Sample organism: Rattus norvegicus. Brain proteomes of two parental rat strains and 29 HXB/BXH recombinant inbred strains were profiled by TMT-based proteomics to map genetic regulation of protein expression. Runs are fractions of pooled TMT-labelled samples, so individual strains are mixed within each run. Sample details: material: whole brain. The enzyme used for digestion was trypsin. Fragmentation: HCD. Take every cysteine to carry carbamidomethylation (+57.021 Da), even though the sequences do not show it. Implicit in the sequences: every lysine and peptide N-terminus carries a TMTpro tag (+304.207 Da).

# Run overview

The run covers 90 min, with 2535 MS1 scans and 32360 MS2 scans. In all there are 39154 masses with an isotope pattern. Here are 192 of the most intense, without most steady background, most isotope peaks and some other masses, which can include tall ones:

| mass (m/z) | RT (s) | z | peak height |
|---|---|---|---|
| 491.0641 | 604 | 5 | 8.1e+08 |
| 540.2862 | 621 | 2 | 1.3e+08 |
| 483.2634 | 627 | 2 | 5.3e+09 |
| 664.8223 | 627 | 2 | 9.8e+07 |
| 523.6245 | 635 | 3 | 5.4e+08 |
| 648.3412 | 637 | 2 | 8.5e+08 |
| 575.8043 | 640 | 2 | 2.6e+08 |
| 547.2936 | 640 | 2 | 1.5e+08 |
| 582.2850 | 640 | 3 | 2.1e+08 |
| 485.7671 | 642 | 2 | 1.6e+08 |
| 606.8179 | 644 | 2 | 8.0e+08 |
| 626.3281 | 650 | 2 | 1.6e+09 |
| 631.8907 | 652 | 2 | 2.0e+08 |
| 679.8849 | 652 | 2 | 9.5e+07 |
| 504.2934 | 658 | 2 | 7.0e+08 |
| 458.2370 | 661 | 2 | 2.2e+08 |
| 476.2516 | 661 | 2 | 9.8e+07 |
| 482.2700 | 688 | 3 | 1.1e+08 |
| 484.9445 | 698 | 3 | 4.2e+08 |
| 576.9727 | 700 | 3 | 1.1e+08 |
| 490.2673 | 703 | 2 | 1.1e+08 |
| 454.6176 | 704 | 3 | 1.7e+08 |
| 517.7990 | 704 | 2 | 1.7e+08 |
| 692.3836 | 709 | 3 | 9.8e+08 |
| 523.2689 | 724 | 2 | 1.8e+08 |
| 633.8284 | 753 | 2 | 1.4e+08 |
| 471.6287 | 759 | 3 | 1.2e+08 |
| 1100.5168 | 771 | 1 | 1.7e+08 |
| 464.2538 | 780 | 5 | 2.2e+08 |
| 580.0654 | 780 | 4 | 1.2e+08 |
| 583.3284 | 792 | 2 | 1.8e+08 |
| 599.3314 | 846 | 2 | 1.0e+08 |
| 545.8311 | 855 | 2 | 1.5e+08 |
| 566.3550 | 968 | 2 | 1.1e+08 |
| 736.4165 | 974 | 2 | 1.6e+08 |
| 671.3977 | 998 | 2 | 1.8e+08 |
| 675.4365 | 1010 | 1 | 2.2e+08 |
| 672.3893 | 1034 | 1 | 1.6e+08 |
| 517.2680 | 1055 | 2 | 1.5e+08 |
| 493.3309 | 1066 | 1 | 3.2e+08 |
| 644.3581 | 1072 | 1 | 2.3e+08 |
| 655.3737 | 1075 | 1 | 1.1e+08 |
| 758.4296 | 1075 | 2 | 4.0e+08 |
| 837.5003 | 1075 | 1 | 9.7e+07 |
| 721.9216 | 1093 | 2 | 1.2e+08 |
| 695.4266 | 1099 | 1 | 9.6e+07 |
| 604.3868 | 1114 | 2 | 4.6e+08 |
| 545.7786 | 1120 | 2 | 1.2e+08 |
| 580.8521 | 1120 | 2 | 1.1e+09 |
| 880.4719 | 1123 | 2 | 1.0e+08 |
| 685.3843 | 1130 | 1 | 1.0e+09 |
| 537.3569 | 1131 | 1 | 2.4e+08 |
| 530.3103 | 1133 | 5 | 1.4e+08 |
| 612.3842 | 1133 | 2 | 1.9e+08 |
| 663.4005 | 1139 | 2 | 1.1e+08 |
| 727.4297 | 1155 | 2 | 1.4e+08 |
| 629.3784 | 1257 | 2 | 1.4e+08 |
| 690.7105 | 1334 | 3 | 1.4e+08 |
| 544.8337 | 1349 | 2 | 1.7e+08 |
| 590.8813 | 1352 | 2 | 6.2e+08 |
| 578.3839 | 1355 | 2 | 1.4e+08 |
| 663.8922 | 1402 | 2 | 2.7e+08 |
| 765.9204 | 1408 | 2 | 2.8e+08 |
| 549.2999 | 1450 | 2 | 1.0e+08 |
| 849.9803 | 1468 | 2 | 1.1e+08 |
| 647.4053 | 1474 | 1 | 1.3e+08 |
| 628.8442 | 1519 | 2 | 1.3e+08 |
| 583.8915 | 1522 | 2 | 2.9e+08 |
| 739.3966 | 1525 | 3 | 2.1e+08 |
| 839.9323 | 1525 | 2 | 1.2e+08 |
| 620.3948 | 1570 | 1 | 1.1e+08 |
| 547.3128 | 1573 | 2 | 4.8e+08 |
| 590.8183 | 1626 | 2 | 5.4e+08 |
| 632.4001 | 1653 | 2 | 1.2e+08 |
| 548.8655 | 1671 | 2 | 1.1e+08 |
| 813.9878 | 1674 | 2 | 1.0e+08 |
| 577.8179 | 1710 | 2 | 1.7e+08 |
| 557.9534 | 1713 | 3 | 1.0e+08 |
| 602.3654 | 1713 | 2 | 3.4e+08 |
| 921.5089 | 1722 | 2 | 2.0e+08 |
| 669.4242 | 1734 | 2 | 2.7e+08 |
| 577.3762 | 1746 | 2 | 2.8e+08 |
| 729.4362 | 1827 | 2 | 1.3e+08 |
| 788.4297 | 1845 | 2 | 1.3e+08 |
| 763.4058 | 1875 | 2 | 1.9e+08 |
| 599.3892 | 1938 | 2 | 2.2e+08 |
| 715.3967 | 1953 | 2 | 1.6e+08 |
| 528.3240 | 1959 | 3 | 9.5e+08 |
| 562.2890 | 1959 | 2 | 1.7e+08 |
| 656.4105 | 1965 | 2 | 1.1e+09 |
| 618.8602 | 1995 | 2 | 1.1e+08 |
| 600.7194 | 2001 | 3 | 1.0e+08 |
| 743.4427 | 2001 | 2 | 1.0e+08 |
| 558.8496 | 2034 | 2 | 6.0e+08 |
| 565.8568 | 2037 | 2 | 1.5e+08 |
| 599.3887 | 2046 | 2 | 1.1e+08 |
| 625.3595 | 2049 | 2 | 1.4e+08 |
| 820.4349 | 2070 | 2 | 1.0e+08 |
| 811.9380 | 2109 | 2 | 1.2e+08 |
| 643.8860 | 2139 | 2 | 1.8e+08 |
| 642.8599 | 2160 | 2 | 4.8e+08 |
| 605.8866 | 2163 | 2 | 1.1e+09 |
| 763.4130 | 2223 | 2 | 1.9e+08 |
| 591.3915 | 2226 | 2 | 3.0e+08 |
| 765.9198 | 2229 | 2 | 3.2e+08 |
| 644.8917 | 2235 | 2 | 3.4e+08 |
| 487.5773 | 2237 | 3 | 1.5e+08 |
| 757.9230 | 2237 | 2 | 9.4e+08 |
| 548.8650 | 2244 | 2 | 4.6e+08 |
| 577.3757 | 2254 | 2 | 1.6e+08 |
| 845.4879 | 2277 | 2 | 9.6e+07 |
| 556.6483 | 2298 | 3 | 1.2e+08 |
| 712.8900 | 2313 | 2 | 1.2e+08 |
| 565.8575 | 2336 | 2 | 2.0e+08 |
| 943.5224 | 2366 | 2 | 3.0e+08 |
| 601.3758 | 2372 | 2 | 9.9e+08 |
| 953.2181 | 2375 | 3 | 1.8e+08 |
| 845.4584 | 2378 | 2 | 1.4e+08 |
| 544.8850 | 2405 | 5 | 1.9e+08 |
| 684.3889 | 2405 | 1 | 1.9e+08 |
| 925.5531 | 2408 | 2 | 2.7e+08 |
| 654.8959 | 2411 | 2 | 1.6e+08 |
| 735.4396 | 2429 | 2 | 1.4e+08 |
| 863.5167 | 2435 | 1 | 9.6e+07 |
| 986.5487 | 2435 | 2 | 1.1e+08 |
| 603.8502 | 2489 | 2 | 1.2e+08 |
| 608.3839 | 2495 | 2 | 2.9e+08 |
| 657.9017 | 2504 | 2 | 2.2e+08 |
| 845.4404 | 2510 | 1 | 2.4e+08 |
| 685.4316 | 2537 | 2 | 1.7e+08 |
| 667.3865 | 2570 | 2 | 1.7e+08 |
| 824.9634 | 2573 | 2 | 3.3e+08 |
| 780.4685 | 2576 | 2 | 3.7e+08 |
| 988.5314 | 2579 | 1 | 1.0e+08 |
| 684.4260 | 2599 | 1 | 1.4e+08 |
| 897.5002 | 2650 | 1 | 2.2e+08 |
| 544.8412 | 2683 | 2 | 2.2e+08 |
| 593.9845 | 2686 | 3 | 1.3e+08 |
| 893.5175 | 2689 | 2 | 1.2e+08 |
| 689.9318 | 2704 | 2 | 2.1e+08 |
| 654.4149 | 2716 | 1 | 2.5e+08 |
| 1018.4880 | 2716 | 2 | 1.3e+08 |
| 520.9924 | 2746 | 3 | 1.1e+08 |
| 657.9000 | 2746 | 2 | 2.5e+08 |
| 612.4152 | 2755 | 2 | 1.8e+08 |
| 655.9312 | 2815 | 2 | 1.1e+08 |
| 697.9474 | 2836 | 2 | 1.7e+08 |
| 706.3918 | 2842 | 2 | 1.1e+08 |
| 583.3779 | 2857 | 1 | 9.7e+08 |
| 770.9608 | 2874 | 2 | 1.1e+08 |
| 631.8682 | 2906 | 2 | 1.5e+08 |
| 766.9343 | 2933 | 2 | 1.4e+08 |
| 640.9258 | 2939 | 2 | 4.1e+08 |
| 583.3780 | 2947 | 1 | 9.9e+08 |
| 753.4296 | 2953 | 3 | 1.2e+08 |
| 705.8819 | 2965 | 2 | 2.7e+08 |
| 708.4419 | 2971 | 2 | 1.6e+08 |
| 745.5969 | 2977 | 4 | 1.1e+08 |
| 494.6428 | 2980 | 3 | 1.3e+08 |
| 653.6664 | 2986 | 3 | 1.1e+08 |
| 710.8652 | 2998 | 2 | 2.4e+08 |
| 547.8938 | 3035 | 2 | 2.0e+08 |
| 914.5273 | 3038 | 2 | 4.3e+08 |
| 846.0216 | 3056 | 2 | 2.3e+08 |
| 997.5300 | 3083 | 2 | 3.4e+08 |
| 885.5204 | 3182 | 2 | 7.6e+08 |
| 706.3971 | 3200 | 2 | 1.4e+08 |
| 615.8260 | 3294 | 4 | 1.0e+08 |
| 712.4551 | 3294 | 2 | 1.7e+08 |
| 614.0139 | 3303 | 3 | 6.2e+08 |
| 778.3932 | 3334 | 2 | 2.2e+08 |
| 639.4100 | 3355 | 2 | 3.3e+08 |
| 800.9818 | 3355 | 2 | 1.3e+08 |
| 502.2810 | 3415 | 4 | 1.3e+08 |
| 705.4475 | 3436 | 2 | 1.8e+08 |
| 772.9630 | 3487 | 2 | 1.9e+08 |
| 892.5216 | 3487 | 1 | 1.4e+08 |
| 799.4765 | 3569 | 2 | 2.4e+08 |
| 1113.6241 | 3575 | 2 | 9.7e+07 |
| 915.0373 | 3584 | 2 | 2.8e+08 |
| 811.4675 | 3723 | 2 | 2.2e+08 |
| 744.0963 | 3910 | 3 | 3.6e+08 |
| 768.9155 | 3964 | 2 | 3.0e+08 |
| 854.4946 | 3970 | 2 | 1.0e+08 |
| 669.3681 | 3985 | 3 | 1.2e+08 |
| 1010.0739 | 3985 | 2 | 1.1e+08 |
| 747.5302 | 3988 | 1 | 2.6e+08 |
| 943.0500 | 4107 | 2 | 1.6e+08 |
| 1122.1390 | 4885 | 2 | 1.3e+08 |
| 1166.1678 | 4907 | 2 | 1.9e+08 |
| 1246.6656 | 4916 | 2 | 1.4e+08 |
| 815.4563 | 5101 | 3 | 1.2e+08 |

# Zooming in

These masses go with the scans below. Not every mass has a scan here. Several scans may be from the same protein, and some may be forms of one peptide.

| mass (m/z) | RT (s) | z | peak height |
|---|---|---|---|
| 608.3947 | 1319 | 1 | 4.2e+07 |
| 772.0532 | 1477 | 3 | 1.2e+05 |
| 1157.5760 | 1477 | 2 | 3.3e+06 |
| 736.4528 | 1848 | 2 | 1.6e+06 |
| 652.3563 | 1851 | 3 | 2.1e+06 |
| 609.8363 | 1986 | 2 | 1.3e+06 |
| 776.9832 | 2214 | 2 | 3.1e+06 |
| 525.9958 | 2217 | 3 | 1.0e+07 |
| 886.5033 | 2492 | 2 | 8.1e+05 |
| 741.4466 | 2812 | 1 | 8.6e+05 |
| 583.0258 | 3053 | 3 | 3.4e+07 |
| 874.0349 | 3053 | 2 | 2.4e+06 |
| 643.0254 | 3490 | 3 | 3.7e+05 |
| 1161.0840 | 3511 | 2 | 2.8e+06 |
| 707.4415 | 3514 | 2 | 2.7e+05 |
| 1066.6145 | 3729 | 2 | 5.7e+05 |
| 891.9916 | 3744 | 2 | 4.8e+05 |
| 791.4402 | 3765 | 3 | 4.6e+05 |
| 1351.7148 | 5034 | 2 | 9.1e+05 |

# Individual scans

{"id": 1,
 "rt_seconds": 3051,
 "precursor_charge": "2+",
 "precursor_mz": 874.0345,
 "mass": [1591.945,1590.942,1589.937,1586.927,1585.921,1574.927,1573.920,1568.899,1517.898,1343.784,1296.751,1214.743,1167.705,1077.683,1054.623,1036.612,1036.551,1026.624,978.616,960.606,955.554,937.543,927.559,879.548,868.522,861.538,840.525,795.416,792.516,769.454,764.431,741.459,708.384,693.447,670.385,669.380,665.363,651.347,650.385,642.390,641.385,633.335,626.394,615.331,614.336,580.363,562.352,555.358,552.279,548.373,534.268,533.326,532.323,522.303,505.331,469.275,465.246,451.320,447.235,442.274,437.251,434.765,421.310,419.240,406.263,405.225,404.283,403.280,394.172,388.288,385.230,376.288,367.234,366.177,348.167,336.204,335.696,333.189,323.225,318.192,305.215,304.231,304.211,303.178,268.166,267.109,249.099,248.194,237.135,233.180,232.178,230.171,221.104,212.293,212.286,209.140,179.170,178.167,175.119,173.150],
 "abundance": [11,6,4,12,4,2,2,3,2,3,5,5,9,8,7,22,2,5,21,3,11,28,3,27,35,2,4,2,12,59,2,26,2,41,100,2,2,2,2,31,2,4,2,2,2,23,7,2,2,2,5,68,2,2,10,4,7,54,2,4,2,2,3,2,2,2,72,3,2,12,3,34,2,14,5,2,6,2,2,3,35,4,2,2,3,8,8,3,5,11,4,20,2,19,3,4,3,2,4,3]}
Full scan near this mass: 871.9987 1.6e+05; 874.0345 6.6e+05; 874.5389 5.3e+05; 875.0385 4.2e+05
Peptide: VEHVVSVLEK
Confidence: 0.99
Protein: UDP-glucose:glycoprotein glucosyltransferase 1 (Uggt1, Q9JLA3)
Identified fragments: [(209.140, "int. HV-CO"), (237.135, "int. HV"), (249.099, "int. EH-H2O"), (267.109, "int. EH"), (305.215, "whole tag"), (336.204, "int. HVV"), (348.167, "int. EHV-H2O"), (366.177, "int. EHV"), (376.288, "a1"), (404.283, "b1"), (434.765, "b5^2+"), (451.320, "y1"), (465.246, "int. EHVV"), (469.275, "b6-H2O^2+"), (505.331, "a2"), (533.326, "b2"), (562.352, "y2-H2O"), (580.363, "y2"), (642.390, "a3"), (670.385, "b3"), (693.447, "y3"), (741.459, "a4"), (769.454, "b4"), (792.516, "y4"), (840.525, "a5"), (861.538, "y5-H2O"), (868.522, "b5"), (879.548, "y5"), (927.559, "a6"), (937.543, "b6-H2O"), (955.554, "b6"), (960.606, "y6-H2O"), (978.616, "y6"), (1026.624, "a7"), (1036.612, "b7-H2O"), (1054.623, "b7"), (1077.683, "y7"), (1167.705, "b8"), (1214.743, "y8"), (1296.751, "b9"), (1343.784, "y9")]

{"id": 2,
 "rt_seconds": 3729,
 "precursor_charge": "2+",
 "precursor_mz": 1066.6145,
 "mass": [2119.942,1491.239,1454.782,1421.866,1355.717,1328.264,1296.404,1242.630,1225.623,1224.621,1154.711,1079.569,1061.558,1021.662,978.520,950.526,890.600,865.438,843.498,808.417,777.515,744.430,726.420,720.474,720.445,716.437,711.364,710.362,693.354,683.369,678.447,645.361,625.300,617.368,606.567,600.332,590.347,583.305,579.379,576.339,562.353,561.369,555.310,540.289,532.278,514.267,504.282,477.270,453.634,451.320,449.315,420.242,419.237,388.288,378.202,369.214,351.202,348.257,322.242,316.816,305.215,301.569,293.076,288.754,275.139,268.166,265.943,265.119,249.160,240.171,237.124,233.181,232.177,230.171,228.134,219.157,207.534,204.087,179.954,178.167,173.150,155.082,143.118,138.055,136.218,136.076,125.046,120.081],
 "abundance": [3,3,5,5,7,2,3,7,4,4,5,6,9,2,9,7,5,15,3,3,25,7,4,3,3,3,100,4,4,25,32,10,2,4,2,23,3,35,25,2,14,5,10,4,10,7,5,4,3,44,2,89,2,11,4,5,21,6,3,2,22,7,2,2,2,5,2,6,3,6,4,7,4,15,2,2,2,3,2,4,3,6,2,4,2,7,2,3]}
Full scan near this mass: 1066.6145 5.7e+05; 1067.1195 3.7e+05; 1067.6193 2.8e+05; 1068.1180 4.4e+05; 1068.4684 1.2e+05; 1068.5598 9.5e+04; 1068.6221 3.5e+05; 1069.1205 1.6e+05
Peptide: DYQPGITYIVVQK
Confidence: 0.99
Protein: Protein argonaute-3 (Ago3, F1LUS2)
Identified fragments: [(136.076, "imm(Y)"), (155.082, "int. PG"), (228.134, "int. VQ"), (237.124, "int. TY-CO"), (265.119, "int. TY"), (268.166, "int. PGI"), (305.215, "whole tag"), (369.214, "int. PGIT"), (378.202, "int. ITY"), (420.242, "b1"), (451.320, "y1"), (477.270, "int. TYIV"), (532.278, "int. PGITY"), (555.310, "a2"), (561.369, "y2-H2O"), (562.353, "y2-NH3"), (579.379, "y2"), (583.305, "b2"), (645.361, "int. PGITYI"), (678.447, "y3"), (683.369, "a3"), (693.354, "b3-H2O"), (711.364, "b3"), (777.515, "y4"), (808.417, "b4"), (865.438, "b5"), (890.600, "y5"), (950.526, "a6"), (978.520, "b6"), (1061.558, "b7-H2O"), (1079.569, "b7"), (1154.711, "y7"), (1224.621, "b8-H2O"), (1225.623, "b8-H2O iso1"), (1242.630, "b8"), (1355.717, "b9"), (1421.866, "y10"), (1454.782, "b10")]

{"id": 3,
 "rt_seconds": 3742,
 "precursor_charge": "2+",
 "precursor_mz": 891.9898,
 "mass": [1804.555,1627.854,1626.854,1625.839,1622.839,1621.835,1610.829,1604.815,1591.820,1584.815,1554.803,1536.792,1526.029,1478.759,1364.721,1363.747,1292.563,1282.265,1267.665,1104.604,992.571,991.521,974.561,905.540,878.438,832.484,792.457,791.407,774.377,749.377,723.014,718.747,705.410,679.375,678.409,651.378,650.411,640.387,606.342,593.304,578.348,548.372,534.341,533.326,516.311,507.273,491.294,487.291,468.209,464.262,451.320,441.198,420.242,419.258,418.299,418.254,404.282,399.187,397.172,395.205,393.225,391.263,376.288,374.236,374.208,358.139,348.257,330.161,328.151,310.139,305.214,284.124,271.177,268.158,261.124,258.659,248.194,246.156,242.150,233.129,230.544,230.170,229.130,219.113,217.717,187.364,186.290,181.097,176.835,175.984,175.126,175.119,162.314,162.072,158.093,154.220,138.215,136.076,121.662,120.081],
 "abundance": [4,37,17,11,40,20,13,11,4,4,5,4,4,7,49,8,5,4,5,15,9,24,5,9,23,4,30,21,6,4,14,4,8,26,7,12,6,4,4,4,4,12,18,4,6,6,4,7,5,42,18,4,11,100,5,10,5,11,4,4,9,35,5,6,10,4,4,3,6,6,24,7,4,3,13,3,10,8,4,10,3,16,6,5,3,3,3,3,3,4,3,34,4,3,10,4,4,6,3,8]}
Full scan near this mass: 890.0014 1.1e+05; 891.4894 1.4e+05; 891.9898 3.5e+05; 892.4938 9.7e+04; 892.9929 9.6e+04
Peptide: NPYLLSPTEAFAR
Confidence: 0.99
Protein: Disks large-associated protein 4 (Dlgap4, P97839)
Identified fragments: [(120.081, "imm(F)"), (136.076, "imm(Y)"), (158.093, "y1-NH3"), (175.119, "y1"), (219.113, "int. AF"), (229.130, "y2-NH3"), (233.129, "int. PY-CO"), (246.156, "y2"), (261.124, "int. PY"), (305.214, "whole tag"), (310.139, "int. PTE-H2O"), (328.151, "int. PTE"), (374.208, "int. PYL"), (391.263, "a1"), (393.225, "y3"), (399.187, "int. PTEA"), (419.258, "b1"), (464.262, "y4"), (487.291, "int. PYLL"), (516.311, "b2"), (593.304, "y5"), (651.378, "a3"), (679.375, "b3"), (774.377, "y7-NH3"), (791.407, "y7"), (792.457, "b4"), (878.438, "y8"), (905.540, "b5"), (974.561, "b6-H2O"), (991.521, "y9"), (992.571, "b6"), (1104.604, "y10"), (1267.665, "y11"), (1364.721, "y12"), (1591.820, "b12-NH3")]

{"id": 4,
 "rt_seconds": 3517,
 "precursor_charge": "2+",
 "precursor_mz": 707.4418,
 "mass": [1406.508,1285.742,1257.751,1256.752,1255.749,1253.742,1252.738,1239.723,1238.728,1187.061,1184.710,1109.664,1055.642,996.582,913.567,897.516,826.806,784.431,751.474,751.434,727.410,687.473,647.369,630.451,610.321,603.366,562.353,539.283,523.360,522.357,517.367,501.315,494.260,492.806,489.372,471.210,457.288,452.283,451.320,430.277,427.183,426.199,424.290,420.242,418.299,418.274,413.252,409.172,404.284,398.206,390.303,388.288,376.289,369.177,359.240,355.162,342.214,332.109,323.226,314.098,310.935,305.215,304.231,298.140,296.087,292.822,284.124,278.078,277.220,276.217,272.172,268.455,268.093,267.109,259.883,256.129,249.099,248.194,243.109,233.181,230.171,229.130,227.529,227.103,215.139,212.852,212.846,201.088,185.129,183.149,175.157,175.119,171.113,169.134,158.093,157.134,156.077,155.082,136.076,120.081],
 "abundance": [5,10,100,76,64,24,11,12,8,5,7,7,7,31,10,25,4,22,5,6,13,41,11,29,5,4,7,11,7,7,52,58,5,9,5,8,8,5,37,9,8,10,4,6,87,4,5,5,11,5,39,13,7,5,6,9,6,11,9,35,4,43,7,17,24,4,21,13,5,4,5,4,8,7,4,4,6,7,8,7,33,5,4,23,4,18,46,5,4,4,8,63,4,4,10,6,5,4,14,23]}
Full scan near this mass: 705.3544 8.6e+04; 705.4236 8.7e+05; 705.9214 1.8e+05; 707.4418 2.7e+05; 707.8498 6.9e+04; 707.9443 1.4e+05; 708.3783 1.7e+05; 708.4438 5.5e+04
Peptide: LVLGPEAALAR
Confidence: 0.99
Protein: Transmembrane protein 151A (Tmem151a, M0RAG0)
Identified fragments: [(158.093, "y1-NH3"), (175.119, "y1"), (229.130, "y2-NH3"), (284.124, "int. GPE"), (298.140, "int. PEA"), (305.215, "whole tag"), (342.214, "y3-NH3"), (355.162, "int. GPEA"), (359.240, "y3"), (369.177, "int. PEAA"), (390.303, "a1"), (413.252, "y4-NH3"), (418.299, "b1"), (430.277, "y4"), (489.372, "a2"), (501.315, "y5"), (517.367, "b2"), (630.451, "b3"), (687.473, "b4"), (727.410, "y7"), (784.431, "y8"), (897.516, "y9"), (913.567, "b6"), (996.582, "y10"), (1055.642, "b8")]

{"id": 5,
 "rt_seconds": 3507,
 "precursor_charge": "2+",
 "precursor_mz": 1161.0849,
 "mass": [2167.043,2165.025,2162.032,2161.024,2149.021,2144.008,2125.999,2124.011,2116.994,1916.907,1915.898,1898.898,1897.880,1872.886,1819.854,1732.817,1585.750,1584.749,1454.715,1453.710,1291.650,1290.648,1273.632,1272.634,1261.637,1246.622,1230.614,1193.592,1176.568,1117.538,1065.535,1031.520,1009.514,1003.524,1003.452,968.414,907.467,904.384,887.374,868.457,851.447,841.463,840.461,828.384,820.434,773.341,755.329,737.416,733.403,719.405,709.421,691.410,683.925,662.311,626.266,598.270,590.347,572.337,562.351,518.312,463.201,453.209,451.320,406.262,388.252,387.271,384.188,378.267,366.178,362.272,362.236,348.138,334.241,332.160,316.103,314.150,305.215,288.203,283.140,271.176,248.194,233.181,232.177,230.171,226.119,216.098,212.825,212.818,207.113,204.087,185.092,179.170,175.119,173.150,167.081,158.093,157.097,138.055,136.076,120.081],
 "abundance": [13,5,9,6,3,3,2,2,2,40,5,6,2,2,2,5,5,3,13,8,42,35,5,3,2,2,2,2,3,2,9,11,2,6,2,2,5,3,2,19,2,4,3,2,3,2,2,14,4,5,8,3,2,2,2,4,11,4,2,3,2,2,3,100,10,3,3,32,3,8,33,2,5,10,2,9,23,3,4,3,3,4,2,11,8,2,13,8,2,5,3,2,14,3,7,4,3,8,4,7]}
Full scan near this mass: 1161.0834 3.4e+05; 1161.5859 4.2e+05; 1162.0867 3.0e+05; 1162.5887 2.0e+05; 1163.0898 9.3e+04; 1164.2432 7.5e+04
Peptide: TPSFMYPQGTSSSQMVLR
Confidence: 0.99
Protein: Neurofascin (Nfasc, P97685)
Identified fragments: [(120.081, "imm(F)"), (136.076, "imm(Y)"), (157.097, "int. PS-CO"), (158.093, "y1-NH3"), (167.081, "int. PS-H2O"), (175.119, "y1"), (185.092, "int. PS"), (216.098, "int. SQ"), (226.119, "int. PQ"), (271.176, "y2-NH3"), (283.140, "int. PQG"), (288.203, "y2"), (305.215, "whole tag"), (314.150, "int. PSF-H2O"), (332.160, "int. PSF"), (378.267, "a1"), (384.188, "int. PQGT"), (387.271, "y3"), (406.262, "b1"), (463.201, "int. PSFM"), (518.312, "y4"), (562.351, "a3"), (572.337, "b3-H2O"), (590.347, "b3"), (626.266, "int. PSFMY"), (709.421, "a4"), (719.405, "b4-H2O"), (733.403, "y6"), (737.416, "b4"), (820.434, "y7"), (840.461, "a5"), (868.457, "b5"), (907.467, "y8"), (1003.524, "a6"), (1031.520, "b6"), (1065.535, "y10"), (1176.568, "y11-NH3"), (1193.592, "y11"), (1272.634, "y12-H2O"), (1273.632, "y12-NH3"), (1290.648, "y12"), (1291.650, "y12 iso1"), (1453.710, "y13"), (1454.715, "y13 iso1"), (1584.749, "y14"), (1585.750, "y14 iso1"), (1897.880, "y17-H2O"), (1915.898, "y17")]

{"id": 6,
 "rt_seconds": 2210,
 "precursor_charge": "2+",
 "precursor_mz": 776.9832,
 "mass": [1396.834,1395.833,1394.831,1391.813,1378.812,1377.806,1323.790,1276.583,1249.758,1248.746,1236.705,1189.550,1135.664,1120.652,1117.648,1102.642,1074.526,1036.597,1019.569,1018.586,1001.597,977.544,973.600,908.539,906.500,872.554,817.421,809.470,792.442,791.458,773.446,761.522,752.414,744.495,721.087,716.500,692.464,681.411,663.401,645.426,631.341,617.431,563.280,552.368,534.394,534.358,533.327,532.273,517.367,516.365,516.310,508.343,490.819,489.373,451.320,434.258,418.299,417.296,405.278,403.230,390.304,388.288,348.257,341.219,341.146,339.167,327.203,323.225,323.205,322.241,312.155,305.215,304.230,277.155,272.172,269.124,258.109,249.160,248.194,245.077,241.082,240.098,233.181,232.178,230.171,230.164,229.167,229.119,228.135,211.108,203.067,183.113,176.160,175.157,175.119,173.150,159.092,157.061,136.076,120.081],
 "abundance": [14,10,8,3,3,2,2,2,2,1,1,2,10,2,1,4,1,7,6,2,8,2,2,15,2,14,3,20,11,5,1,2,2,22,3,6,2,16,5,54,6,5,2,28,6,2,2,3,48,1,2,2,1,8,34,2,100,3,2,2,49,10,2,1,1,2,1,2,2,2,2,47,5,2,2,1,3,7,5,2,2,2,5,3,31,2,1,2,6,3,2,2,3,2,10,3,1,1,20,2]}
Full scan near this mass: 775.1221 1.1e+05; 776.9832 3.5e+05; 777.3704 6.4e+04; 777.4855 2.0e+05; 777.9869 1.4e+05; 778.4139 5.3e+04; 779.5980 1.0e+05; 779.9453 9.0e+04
Peptide: LVQVQETK
Confidence: 0.99
Protein: T-kininogen 2 (P08932)
Identified fragments: [(228.135, "int. VQ"), (240.098, "int. QE-H2O"), (258.109, "int. QE"), (305.215, "whole tag"), (327.203, "int. VQV"), (390.304, "a1"), (418.299, "b1"), (451.320, "y1"), (489.373, "a2"), (517.367, "b2"), (534.358, "y2-H2O"), (552.368, "y2"), (617.431, "a3"), (645.426, "b3"), (663.401, "y3-H2O"), (681.411, "y3"), (716.500, "a4"), (744.495, "b4"), (791.458, "y4-H2O"), (792.442, "y4-NH3"), (809.470, "y4"), (872.554, "b5"), (908.539, "y5"), (973.600, "a6"), (1001.597, "b6"), (1018.586, "y6-H2O"), (1019.569, "y6-NH3"), (1036.597, "y6"), (1102.642, "b7"), (1117.648, "y7-H2O"), (1135.664, "y7")]

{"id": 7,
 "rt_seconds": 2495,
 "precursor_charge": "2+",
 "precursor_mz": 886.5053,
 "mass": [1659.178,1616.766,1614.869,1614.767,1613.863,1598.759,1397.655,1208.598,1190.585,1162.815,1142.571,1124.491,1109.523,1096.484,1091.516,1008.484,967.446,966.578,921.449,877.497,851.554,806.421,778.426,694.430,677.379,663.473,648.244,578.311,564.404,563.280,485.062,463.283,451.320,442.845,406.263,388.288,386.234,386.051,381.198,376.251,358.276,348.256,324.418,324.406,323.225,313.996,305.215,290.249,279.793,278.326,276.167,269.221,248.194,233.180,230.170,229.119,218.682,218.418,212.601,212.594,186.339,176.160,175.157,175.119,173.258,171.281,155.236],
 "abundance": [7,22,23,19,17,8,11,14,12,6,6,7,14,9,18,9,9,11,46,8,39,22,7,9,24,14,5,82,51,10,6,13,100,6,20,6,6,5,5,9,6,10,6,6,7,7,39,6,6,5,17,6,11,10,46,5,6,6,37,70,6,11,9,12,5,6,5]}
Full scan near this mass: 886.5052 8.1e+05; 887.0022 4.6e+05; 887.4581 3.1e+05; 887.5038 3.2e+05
Peptide: TGDVEDSTVLK
Confidence: 0.99
Protein: FAS-associated factor 1 (Faf1, Q924K2)
Identified fragments: [(229.119, "int. VE"), (305.215, "whole tag"), (406.263, "b1"), (451.320, "y1"), (463.283, "b2"), (564.404, "y2"), (578.311, "b3"), (663.473, "y3"), (677.379, "b4"), (778.426, "a5"), (806.421, "b5"), (851.554, "y5"), (877.497, "p-H2O^2+"), (921.449, "b6"), (966.578, "y6"), (1008.484, "b7"), (1091.516, "b8-H2O"), (1109.523, "b8"), (1190.585, "b9-H2O"), (1208.598, "b9")]

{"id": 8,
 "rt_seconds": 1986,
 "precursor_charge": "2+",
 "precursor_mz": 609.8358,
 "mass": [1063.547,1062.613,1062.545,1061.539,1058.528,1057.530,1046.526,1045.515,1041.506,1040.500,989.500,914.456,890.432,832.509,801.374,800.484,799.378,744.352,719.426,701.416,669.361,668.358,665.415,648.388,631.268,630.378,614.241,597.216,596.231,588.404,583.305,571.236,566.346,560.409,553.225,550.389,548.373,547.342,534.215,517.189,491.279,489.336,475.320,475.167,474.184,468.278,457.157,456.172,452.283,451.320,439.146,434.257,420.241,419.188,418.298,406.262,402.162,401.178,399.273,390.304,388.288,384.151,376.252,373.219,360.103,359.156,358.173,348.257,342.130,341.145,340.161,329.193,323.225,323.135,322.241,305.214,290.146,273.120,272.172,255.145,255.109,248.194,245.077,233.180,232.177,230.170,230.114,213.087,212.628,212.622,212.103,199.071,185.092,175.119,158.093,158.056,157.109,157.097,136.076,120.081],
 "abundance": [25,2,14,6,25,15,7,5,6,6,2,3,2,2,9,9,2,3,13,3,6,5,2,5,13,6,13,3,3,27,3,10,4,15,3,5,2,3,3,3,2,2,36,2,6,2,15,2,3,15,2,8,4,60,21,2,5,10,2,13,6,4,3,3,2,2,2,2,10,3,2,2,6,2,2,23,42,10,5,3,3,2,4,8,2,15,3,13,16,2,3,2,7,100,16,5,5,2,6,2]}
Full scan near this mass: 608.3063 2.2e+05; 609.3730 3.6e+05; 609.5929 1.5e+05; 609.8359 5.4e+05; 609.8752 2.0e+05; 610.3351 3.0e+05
Peptide: LGLPDEDR
Confidence: 0.99
Protein: Chloride channel CLIC-like protein 1 (Clcc1, Q9WU61)
Identified fragments: [(157.109, "y1-H2O"), (158.093, "y1-NH3"), (175.119, "y1"), (185.092, "int. PD-CO"), (213.087, "int. PD"), (245.077, "int. DE"), (273.120, "y2-NH3"), (290.146, "y2"), (305.214, "whole tag"), (342.130, "int. PDE"), (360.103, "int. DED"), (390.304, "a1"), (401.178, "y3-H2O"), (402.162, "y3-NH3"), (418.298, "b1"), (419.188, "y3"), (457.157, "int. PDED"), (475.320, "b2"), (517.189, "y4-NH3"), (534.215, "y4"), (560.409, "a3"), (588.404, "b3"), (614.241, "y5-NH3"), (631.268, "y5"), (744.352, "y6"), (800.484, "b5"), (801.374, "y7")]

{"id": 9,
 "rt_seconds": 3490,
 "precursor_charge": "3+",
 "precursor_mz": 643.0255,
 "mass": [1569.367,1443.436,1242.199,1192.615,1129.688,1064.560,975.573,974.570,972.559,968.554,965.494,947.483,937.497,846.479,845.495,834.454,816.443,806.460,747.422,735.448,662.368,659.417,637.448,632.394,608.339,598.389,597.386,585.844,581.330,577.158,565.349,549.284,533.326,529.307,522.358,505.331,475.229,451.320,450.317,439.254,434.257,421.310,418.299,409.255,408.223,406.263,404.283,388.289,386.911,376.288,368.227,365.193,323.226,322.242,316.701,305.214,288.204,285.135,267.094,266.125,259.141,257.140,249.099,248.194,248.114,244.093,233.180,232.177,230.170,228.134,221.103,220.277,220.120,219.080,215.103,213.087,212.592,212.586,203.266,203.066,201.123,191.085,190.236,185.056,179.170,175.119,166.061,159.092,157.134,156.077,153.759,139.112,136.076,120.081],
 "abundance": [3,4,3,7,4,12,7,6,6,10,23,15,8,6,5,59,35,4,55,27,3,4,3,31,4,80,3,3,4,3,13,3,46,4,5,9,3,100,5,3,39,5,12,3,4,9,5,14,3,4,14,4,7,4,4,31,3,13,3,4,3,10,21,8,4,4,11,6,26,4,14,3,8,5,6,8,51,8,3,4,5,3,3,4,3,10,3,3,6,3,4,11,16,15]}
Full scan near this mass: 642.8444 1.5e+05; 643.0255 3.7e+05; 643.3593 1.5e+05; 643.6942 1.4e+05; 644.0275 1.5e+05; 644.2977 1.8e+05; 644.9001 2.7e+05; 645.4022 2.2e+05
Peptide: EVVDSMVQHFK
Confidence: 0.99
Protein: Protein argonaute-3 (Ago3, F1LUS2)
Identified fragments: [(120.081, "imm(F)"), (185.056, "int. DS-H2O"), (191.085, "int. SM-CO"), (203.066, "int. DS"), (215.103, "int. VD"), (219.080, "int. SM"), (228.134, "int. VQ"), (257.140, "int. HF-CO"), (266.125, "int. QH"), (285.135, "int. HF"), (305.214, "whole tag"), (365.193, "int. VQH"), (368.227, "y3^2+"), (406.263, "a1"), (434.257, "b1"), (451.320, "y1"), (505.331, "a2"), (533.326, "b2"), (598.389, "y2"), (632.394, "b3"), (735.448, "y3"), (747.422, "b4"), (806.460, "a5"), (816.443, "b5-H2O"), (834.454, "b5"), (845.495, "y4-H2O"), (846.479, "y4-NH3"), (937.497, "a6"), (947.483, "b6-H2O"), (965.494, "b6"), (1064.560, "b7"), (1192.615, "b8")]

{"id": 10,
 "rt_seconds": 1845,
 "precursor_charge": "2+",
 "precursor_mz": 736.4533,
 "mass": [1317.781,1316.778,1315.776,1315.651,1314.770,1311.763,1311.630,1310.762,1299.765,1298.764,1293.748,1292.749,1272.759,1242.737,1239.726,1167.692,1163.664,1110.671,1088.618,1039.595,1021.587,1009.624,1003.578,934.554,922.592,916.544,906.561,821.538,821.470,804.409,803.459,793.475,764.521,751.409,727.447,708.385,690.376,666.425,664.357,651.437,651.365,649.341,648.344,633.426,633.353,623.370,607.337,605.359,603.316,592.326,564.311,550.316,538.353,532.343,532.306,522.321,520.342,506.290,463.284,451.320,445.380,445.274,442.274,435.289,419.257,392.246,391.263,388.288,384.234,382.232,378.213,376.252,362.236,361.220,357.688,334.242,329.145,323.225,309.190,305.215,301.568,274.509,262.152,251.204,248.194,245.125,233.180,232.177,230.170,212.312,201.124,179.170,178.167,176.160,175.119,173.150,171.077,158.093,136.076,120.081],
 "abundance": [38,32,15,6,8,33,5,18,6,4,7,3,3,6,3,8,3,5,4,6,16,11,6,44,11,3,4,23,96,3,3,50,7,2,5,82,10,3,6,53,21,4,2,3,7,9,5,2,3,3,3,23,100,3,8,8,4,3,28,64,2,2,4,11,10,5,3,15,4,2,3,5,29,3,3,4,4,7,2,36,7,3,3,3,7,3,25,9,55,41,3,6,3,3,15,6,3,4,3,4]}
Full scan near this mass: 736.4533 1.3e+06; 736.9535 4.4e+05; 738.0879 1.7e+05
Peptide: GTSTGIISK
Confidence: 0.99
Protein: Serine/threonine-protein kinase MARK1 (Mark1, O08678)
Identified fragments: [(201.124, "int. IS"), (305.215, "whole tag"), (334.242, "a1"), (362.236, "b1"), (435.289, "a2"), (445.274, "b2-H2O"), (451.320, "y1"), (463.284, "b2"), (520.342, "y2-H2O"), (522.321, "a3"), (532.306, "b3-H2O"), (538.353, "y2"), (550.316, "b3"), (623.370, "a4"), (633.353, "b4-H2O"), (633.426, "y3-H2O"), (651.365, "b4"), (651.437, "y3"), (690.376, "b5-H2O"), (708.385, "b5"), (727.447, "p-H2O^2+"), (764.521, "y4"), (793.475, "a6"), (803.459, "b6-H2O"), (821.470, "b6"), (821.538, "y5"), (906.561, "a7"), (916.544, "b7-H2O"), (922.592, "y6"), (934.554, "b7"), (1003.578, "b8-H2O"), (1009.624, "y7"), (1021.587, "b8"), (1110.671, "y8")]

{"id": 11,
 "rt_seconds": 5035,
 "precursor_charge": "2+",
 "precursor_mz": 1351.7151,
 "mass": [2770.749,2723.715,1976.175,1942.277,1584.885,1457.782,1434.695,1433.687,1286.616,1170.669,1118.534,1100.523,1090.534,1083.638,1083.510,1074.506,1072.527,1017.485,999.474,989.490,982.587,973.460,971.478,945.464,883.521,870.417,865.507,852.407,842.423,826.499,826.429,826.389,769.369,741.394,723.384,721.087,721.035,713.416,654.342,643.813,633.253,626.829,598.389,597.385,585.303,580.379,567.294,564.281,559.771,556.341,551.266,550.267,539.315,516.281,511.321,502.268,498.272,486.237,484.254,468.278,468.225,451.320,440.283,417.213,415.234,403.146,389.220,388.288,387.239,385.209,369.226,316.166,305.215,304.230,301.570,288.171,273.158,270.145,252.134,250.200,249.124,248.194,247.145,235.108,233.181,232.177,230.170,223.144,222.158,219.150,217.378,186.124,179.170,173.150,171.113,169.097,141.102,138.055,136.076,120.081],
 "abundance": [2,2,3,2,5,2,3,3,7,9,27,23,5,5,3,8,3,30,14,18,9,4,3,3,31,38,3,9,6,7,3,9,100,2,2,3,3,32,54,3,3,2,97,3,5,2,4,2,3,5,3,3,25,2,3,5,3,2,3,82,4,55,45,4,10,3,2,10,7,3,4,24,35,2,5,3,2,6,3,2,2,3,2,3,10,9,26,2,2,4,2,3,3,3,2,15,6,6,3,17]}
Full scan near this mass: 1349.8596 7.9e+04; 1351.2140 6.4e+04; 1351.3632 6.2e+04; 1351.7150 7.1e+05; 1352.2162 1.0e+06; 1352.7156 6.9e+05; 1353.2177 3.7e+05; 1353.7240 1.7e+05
Peptide: YADDTFTPAFVSTVGIDFK
Confidence: 0.99
Protein: Ras-related protein Rab-3B (Rab3b, Q63941)
Identified fragments: [(120.081, "imm(F)"), (136.076, "imm(Y)"), (141.102, "int. PA-CO"), (169.097, "int. PA"), (171.113, "int. GI"), (219.150, "int. FV-CO"), (247.145, "int. FV"), (249.124, "int. TF"), (252.134, "int. TPA-H2O"), (270.145, "int. TPA"), (305.215, "whole tag"), (316.166, "int. PAF"), (385.209, "int. VGID"), (403.146, "int. ADDT"), (415.234, "int. PAFV"), (417.213, "int. FTPA"), (440.283, "a1"), (451.320, "y1"), (468.278, "b1"), (502.268, "int. PAFVS"), (511.321, "a2"), (539.315, "b2"), (580.379, "y2-H2O"), (598.389, "y2"), (654.342, "b3"), (713.416, "y3"), (769.369, "b4"), (826.499, "y4"), (842.423, "a5"), (852.407, "b5-H2O"), (865.507, "y5-H2O"), (870.417, "b5"), (883.521, "y5"), (982.587, "y6"), (989.490, "a6"), (999.474, "b6-H2O"), (1017.485, "b6"), (1083.638, "y7"), (1090.534, "a7"), (1100.523, "b7-H2O"), (1118.534, "b7"), (1170.669, "y8"), (1286.616, "b9"), (1433.687, "b10"), (1434.695, "b10 iso1"), (1584.885, "y12")]

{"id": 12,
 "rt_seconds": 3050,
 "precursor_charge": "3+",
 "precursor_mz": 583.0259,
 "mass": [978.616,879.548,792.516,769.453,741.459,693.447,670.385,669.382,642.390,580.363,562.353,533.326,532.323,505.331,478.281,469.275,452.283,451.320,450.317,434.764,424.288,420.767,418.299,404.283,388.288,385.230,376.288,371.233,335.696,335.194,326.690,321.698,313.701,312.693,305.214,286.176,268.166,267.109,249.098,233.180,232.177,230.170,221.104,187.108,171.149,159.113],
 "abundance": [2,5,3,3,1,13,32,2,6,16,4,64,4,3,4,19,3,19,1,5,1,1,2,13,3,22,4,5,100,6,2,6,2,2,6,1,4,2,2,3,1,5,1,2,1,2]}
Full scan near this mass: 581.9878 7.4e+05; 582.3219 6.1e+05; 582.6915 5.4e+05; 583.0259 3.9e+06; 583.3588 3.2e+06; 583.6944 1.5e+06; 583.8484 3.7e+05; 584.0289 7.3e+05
The same neutral mass as scan 1, at another charge and at about the same time. Shared peaks include that scan's b4, b5^2+, y1, y2, y3, y4, y5 and y6.
Peptide: VEHVVSVLEK
Confidence: 0.99
Protein: UDP-glucose:glycoprotein glucosyltransferase 1 (Uggt1, Q9JLA3)
Identified fragments: [(159.113, "int. VS-CO"), (187.108, "int. VS"), (249.098, "int. EH-H2O"), (267.109, "int. EH"), (268.166, "int. VVS-H2O"), (286.176, "int. VVS"), (305.214, "whole tag"), (326.690, "b3-H2O^2+"), (335.696, "b3^2+"), (376.288, "a1"), (385.230, "b4^2+"), (404.283, "b1"), (434.764, "b5^2+"), (451.320, "y1"), (469.275, "b6-H2O^2+"), (478.281, "b6^2+"), (505.331, "a2"), (533.326, "b2"), (562.353, "y2-H2O"), (580.363, "y2"), (642.390, "a3"), (670.385, "b3"), (693.447, "y3"), (741.459, "a4"), (769.453, "b4"), (792.516, "y4"), (879.548, "y5"), (978.616, "y6")]

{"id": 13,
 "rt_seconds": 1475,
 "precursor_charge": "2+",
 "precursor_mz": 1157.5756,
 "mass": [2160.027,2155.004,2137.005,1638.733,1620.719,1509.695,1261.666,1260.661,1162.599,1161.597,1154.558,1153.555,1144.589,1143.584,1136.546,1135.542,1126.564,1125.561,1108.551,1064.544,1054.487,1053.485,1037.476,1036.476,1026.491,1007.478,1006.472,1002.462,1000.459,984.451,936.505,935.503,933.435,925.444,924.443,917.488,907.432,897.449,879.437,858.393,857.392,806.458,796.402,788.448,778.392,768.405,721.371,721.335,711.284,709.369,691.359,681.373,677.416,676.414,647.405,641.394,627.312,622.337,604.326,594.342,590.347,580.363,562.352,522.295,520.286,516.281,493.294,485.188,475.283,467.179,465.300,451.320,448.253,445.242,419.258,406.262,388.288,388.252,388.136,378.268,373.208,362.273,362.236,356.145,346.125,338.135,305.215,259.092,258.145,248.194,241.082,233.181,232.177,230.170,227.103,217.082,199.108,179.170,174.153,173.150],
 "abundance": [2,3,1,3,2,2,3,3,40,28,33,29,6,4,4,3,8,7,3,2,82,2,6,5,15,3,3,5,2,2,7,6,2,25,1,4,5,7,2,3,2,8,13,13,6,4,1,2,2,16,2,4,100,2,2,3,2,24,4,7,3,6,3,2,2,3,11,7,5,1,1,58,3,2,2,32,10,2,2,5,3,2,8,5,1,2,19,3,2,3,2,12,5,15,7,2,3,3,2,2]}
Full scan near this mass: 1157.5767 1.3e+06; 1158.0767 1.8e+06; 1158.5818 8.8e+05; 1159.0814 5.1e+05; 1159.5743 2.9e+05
Peptide: TSESSEEVPEEEPEK
Confidence: 0.99
Protein: Family with sequence similarity 169, member A (Fam169a, A0A8I6G2A6)
Identified fragments: [(199.108, "int. PE-CO"), (217.082, "int. SE"), (227.103, "int. PE"), (241.082, "int. EE-H2O"), (259.092, "int. EE"), (305.215, "whole tag"), (338.135, "int. PEE-H2O"), (346.125, "int. SEE"), (356.145, "int. PEE"), (378.268, "a1"), (388.136, "int. EEE"), (406.262, "b1"), (451.320, "y1"), (465.300, "a2"), (475.283, "b2-H2O"), (485.188, "int. PEEE"), (493.294, "b2"), (562.352, "y2-H2O"), (580.363, "y2"), (594.342, "a3"), (604.326, "b3-H2O"), (622.337, "b3"), (677.416, "y3"), (681.373, "a4"), (691.359, "b4-H2O"), (709.369, "b4"), (711.284, "int. PEEEPE"), (768.405, "a5"), (778.392, "b5-H2O"), (788.448, "y4-H2O"), (796.402, "b5"), (806.458, "y4"), (897.449, "a6"), (907.432, "b6-H2O"), (917.488, "y5-H2O"), (925.444, "b6"), (935.503, "y5"), (1026.491, "a7"), (1036.476, "b7-H2O"), (1037.476, "b7-H2O iso1"), (1054.487, "b7"), (1064.544, "y6"), (1125.561, "a8"), (1126.564, "a8 iso1"), (1135.542, "b8-H2O"), (1136.546, "b8-H2O iso1"), (1143.584, "y7-H2O"), (1144.589, "y7-H2O iso1"), (1153.555, "b8"), (1154.558, "b8 iso1"), (1161.597, "y7"), (1162.599, "y7 iso1"), (1260.661, "y8"), (1261.666, "y8 iso1")]

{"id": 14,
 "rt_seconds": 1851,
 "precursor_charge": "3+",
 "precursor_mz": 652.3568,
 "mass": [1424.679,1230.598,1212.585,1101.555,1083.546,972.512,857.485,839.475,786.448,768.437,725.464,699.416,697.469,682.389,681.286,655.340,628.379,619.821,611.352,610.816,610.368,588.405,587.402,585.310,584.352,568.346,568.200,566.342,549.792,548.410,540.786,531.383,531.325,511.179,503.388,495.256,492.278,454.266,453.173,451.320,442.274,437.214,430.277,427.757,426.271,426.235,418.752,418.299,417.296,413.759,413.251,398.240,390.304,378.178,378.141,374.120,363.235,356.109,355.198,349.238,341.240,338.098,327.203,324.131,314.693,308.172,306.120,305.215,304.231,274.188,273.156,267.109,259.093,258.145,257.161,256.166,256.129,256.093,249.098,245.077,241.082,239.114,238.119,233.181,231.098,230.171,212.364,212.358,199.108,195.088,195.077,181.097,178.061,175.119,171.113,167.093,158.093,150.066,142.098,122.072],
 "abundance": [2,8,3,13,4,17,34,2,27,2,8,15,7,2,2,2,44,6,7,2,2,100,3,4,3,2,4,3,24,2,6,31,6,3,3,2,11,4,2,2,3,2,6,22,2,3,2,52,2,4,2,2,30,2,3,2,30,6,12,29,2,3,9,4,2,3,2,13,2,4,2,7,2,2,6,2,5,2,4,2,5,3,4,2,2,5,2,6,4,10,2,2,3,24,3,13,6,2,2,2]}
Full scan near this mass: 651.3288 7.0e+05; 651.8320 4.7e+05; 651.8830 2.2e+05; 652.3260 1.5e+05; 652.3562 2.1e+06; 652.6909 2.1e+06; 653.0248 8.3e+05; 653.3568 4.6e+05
Peptide: IIGHEEDASAPTGVVR
Confidence: 0.99
Protein: Immunity-related GTPase family M protein (Irgm, Q6AYC2)
Identified fragments: [(158.093, "y1-NH3"), (167.093, "int. GH-CO"), (171.113, "int. IG"), (175.119, "y1"), (181.097, "int. PT-H2O"), (195.088, "int. GH"), (199.108, "int. PT"), (231.098, "int. EE-CO"), (238.119, "int. SAP-H2O"), (239.114, "int. HE-CO"), (241.082, "int. EE-H2O"), (245.077, "int. ED"), (249.098, "int. HE-H2O"), (256.129, "int. SAP"), (256.166, "int. GVV"), (257.161, "y2-NH3"), (258.145, "int. TGV"), (259.093, "int. EE"), (267.109, "int. HE"), (274.188, "y2"), (305.215, "whole tag"), (306.120, "int. GHE-H2O"), (308.172, "int. IGH"), (314.693, "y6^2+"), (324.131, "int. GHE"), (355.198, "int. PTGV"), (356.109, "int. EED-H2O"), (363.235, "b4^2+"), (374.120, "int. EED"), (390.304, "a1"), (413.251, "y4-NH3"), (418.299, "b1"), (418.752, "b5-H2O^2+"), (427.757, "b5^2+"), (430.277, "y4"), (437.214, "int. IGHE"), (453.173, "int. GHEE"), (454.266, "int. PTGVV"), (492.278, "b6^2+"), (503.388, "a2"), (511.179, "int. HEED"), (531.325, "y5"), (531.383, "b2"), (540.786, "b7-H2O^2+"), (549.792, "b7^2+"), (585.310, "b8^2+"), (588.405, "b3"), (610.368, "y6-H2O"), (611.352, "y6-NH3"), (619.821, "b9-H2O^2+"), (628.379, "y6"), (655.340, "b10-H2O^2+"), (682.389, "y7-NH3"), (697.469, "a4"), (699.416, "y7"), (725.464, "b4"), (768.437, "y8-H2O"), (786.448, "y8"), (839.475, "y9-H2O"), (857.485, "y9"), (972.512, "y10"), (1083.546, "y11-H2O"), (1101.555, "y11"), (1212.585, "y12-H2O"), (1230.598, "y12"), (1424.679, "y14")]

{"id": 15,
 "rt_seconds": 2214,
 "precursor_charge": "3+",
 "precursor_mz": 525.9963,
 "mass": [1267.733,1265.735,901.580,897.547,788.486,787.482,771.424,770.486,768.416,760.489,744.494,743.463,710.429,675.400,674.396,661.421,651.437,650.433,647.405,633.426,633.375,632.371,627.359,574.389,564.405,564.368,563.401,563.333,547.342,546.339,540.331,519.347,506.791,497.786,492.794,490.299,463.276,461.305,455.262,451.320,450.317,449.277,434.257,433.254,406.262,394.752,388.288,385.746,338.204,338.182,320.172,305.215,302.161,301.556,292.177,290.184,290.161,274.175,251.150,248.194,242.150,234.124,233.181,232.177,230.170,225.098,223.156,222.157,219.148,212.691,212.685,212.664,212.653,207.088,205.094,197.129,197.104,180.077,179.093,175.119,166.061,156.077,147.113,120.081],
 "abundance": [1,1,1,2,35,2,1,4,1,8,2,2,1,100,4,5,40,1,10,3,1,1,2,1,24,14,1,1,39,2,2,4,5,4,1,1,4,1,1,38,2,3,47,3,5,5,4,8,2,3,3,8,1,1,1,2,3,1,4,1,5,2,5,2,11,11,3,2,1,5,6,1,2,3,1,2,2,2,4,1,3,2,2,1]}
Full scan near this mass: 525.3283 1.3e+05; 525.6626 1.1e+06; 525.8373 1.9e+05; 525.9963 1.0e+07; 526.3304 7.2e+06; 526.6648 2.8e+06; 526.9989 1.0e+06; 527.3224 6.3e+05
Peptide: ELQIHSLK
Confidence: 0.99
Protein: Family with sequence similarity 169, member A (Fam169a, A0A8I6G2A6)
Identified fragments: [(197.104, "int. HS-CO"), (207.088, "int. HS-H2O"), (223.156, "int. IH-CO"), (225.098, "int. HS"), (242.150, "int. LQ"), (251.150, "int. IH"), (305.215, "whole tag"), (320.172, "int. IHS-H2O"), (338.182, "int. IHS"), (385.746, "y4-H2O^2+"), (394.752, "y4^2+"), (406.262, "a1"), (434.257, "b1"), (451.320, "y1"), (463.276, "b5^2+"), (497.786, "b6-H2O^2+"), (506.791, "b6^2+"), (519.347, "a2"), (547.342, "b2"), (563.333, "b7^2+"), (564.405, "y2"), (633.426, "y3-H2O"), (647.405, "a3"), (651.437, "y3"), (675.400, "b3"), (760.489, "a4"), (770.486, "y4-H2O"), (788.486, "b4"), (901.580, "y5")]

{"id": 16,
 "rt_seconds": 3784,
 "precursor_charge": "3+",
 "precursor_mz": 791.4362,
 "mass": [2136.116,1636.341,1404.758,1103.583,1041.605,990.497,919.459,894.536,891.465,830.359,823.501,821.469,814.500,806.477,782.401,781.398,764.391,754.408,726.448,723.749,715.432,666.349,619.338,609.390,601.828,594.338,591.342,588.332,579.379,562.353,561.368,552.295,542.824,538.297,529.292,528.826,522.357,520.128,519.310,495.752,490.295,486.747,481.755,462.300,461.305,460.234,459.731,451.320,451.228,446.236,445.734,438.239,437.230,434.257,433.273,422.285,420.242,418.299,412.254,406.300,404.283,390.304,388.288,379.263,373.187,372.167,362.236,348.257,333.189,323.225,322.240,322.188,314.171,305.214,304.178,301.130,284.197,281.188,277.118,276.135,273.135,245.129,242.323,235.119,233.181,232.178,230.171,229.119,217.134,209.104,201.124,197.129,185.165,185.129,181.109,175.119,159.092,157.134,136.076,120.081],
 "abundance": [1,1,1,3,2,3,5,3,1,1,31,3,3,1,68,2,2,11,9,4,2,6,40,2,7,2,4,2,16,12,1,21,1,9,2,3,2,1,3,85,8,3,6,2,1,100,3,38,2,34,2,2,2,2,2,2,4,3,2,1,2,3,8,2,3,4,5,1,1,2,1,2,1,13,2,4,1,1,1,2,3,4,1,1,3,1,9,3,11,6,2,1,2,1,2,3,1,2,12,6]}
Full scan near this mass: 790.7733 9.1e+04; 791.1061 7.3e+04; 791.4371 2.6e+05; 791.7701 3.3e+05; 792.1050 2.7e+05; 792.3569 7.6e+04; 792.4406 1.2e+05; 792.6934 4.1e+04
Peptide: GQEYHAIVEFAPFQK
Confidence: 0.99
Protein: UPF3B, regulator of nonsense mediated mRNA decay (Upf3b, A0A0U1RRP3)
Identified fragments: [(120.081, "imm(F)"), (136.076, "imm(Y)"), (157.134, "int. AI-CO"), (181.109, "int. HA-CO"), (185.129, "int. AI"), (201.124, "int. VE-CO"), (209.104, "int. HA"), (217.134, "int. PF-CO"), (229.119, "int. VE"), (245.129, "int. PF"), (273.135, "int. YH-CO"), (276.135, "int. FQ"), (277.118, "int. EF"), (284.197, "int. AIV"), (301.130, "int. YH"), (305.214, "whole tag"), (322.188, "int. HAI"), (362.236, "b1"), (372.167, "int. YHA"), (373.187, "int. PFQ"), (412.254, "y4^2+"), (451.228, "b5-H2O^2+"), (451.320, "y1"), (460.234, "b5^2+"), (462.300, "a2"), (486.747, "b6-H2O^2+"), (490.295, "b2"), (495.752, "b6^2+"), (552.295, "b7^2+"), (561.368, "y2-H2O"), (562.353, "y2-NH3"), (579.379, "y2"), (591.342, "a3"), (601.828, "b8^2+"), (619.338, "b3"), (666.349, "b9^2+"), (726.448, "y3"), (754.408, "a4"), (764.391, "b4-H2O"), (782.401, "b4"), (806.477, "y4-NH3"), (823.501, "y4"), (891.465, "a5"), (894.536, "y5"), (919.459, "b5"), (990.497, "b6"), (1041.605, "y6"), (1103.583, "b7")]

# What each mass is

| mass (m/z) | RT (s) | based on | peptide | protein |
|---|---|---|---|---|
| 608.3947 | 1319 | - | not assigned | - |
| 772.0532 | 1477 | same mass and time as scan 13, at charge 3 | TSESSEEVPEEEPEK | Fam169a |
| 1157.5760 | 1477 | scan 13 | TSESSEEVPEEEPEK | Fam169a |
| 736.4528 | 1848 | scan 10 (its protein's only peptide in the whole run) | GTSTGIISK | Mark1 (rests on one peptide) |
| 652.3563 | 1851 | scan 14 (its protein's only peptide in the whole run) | IIGHEEDASAPTGVVR | Irgm (rests on one peptide) |
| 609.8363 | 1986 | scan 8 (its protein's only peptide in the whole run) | LGLPDEDR | Clcc1 (rests on one peptide) |
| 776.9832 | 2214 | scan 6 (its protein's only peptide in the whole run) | LVQVQETK | T-kininogen 2 (P08932) (rests on one peptide) |
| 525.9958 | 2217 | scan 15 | ELQIHSLK | Fam169a |
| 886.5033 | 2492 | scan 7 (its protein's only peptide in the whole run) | TGDVEDSTVLK | Faf1 (rests on one peptide) |
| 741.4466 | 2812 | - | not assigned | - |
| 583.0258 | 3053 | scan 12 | VEHVVSVLEK | Uggt1 |
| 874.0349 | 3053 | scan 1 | VEHVVSVLEK | Uggt1 |
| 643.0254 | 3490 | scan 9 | EVVDSMVQHFK | Ago3 |
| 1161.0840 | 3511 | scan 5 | TPSFMYPQGTSSSQMVLR | Nfasc |
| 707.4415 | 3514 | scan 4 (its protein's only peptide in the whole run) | LVLGPEAALAR | Tmem151a (rests on one peptide) |
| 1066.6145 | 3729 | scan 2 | DYQPGITYIVVQK | Ago3 |
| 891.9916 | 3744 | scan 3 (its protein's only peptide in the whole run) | NPYLLSPTEAFAR | Dlgap4 (rests on one peptide) |
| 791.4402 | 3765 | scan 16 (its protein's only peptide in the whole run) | GQEYHAIVEFAPFQK | Upf3b (rests on one peptide) |
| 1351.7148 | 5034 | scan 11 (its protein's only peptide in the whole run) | YADDTFTPAFVSTVGIDFK | Rab3b (rests on one peptide) |

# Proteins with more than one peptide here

- Scans 2 and 9: 2 peptides of Protein argonaute-3 (Ago3, F1LUS2). These scans cover residues 65-75 and 705-717 of its 867 residues.
- Scans 13 and 15: 2 peptides of Family with sequence similarity 169, member A (Fam169a, A0A8I6G2A6). These scans cover residues 303-310 and 376-390 of its 666 residues.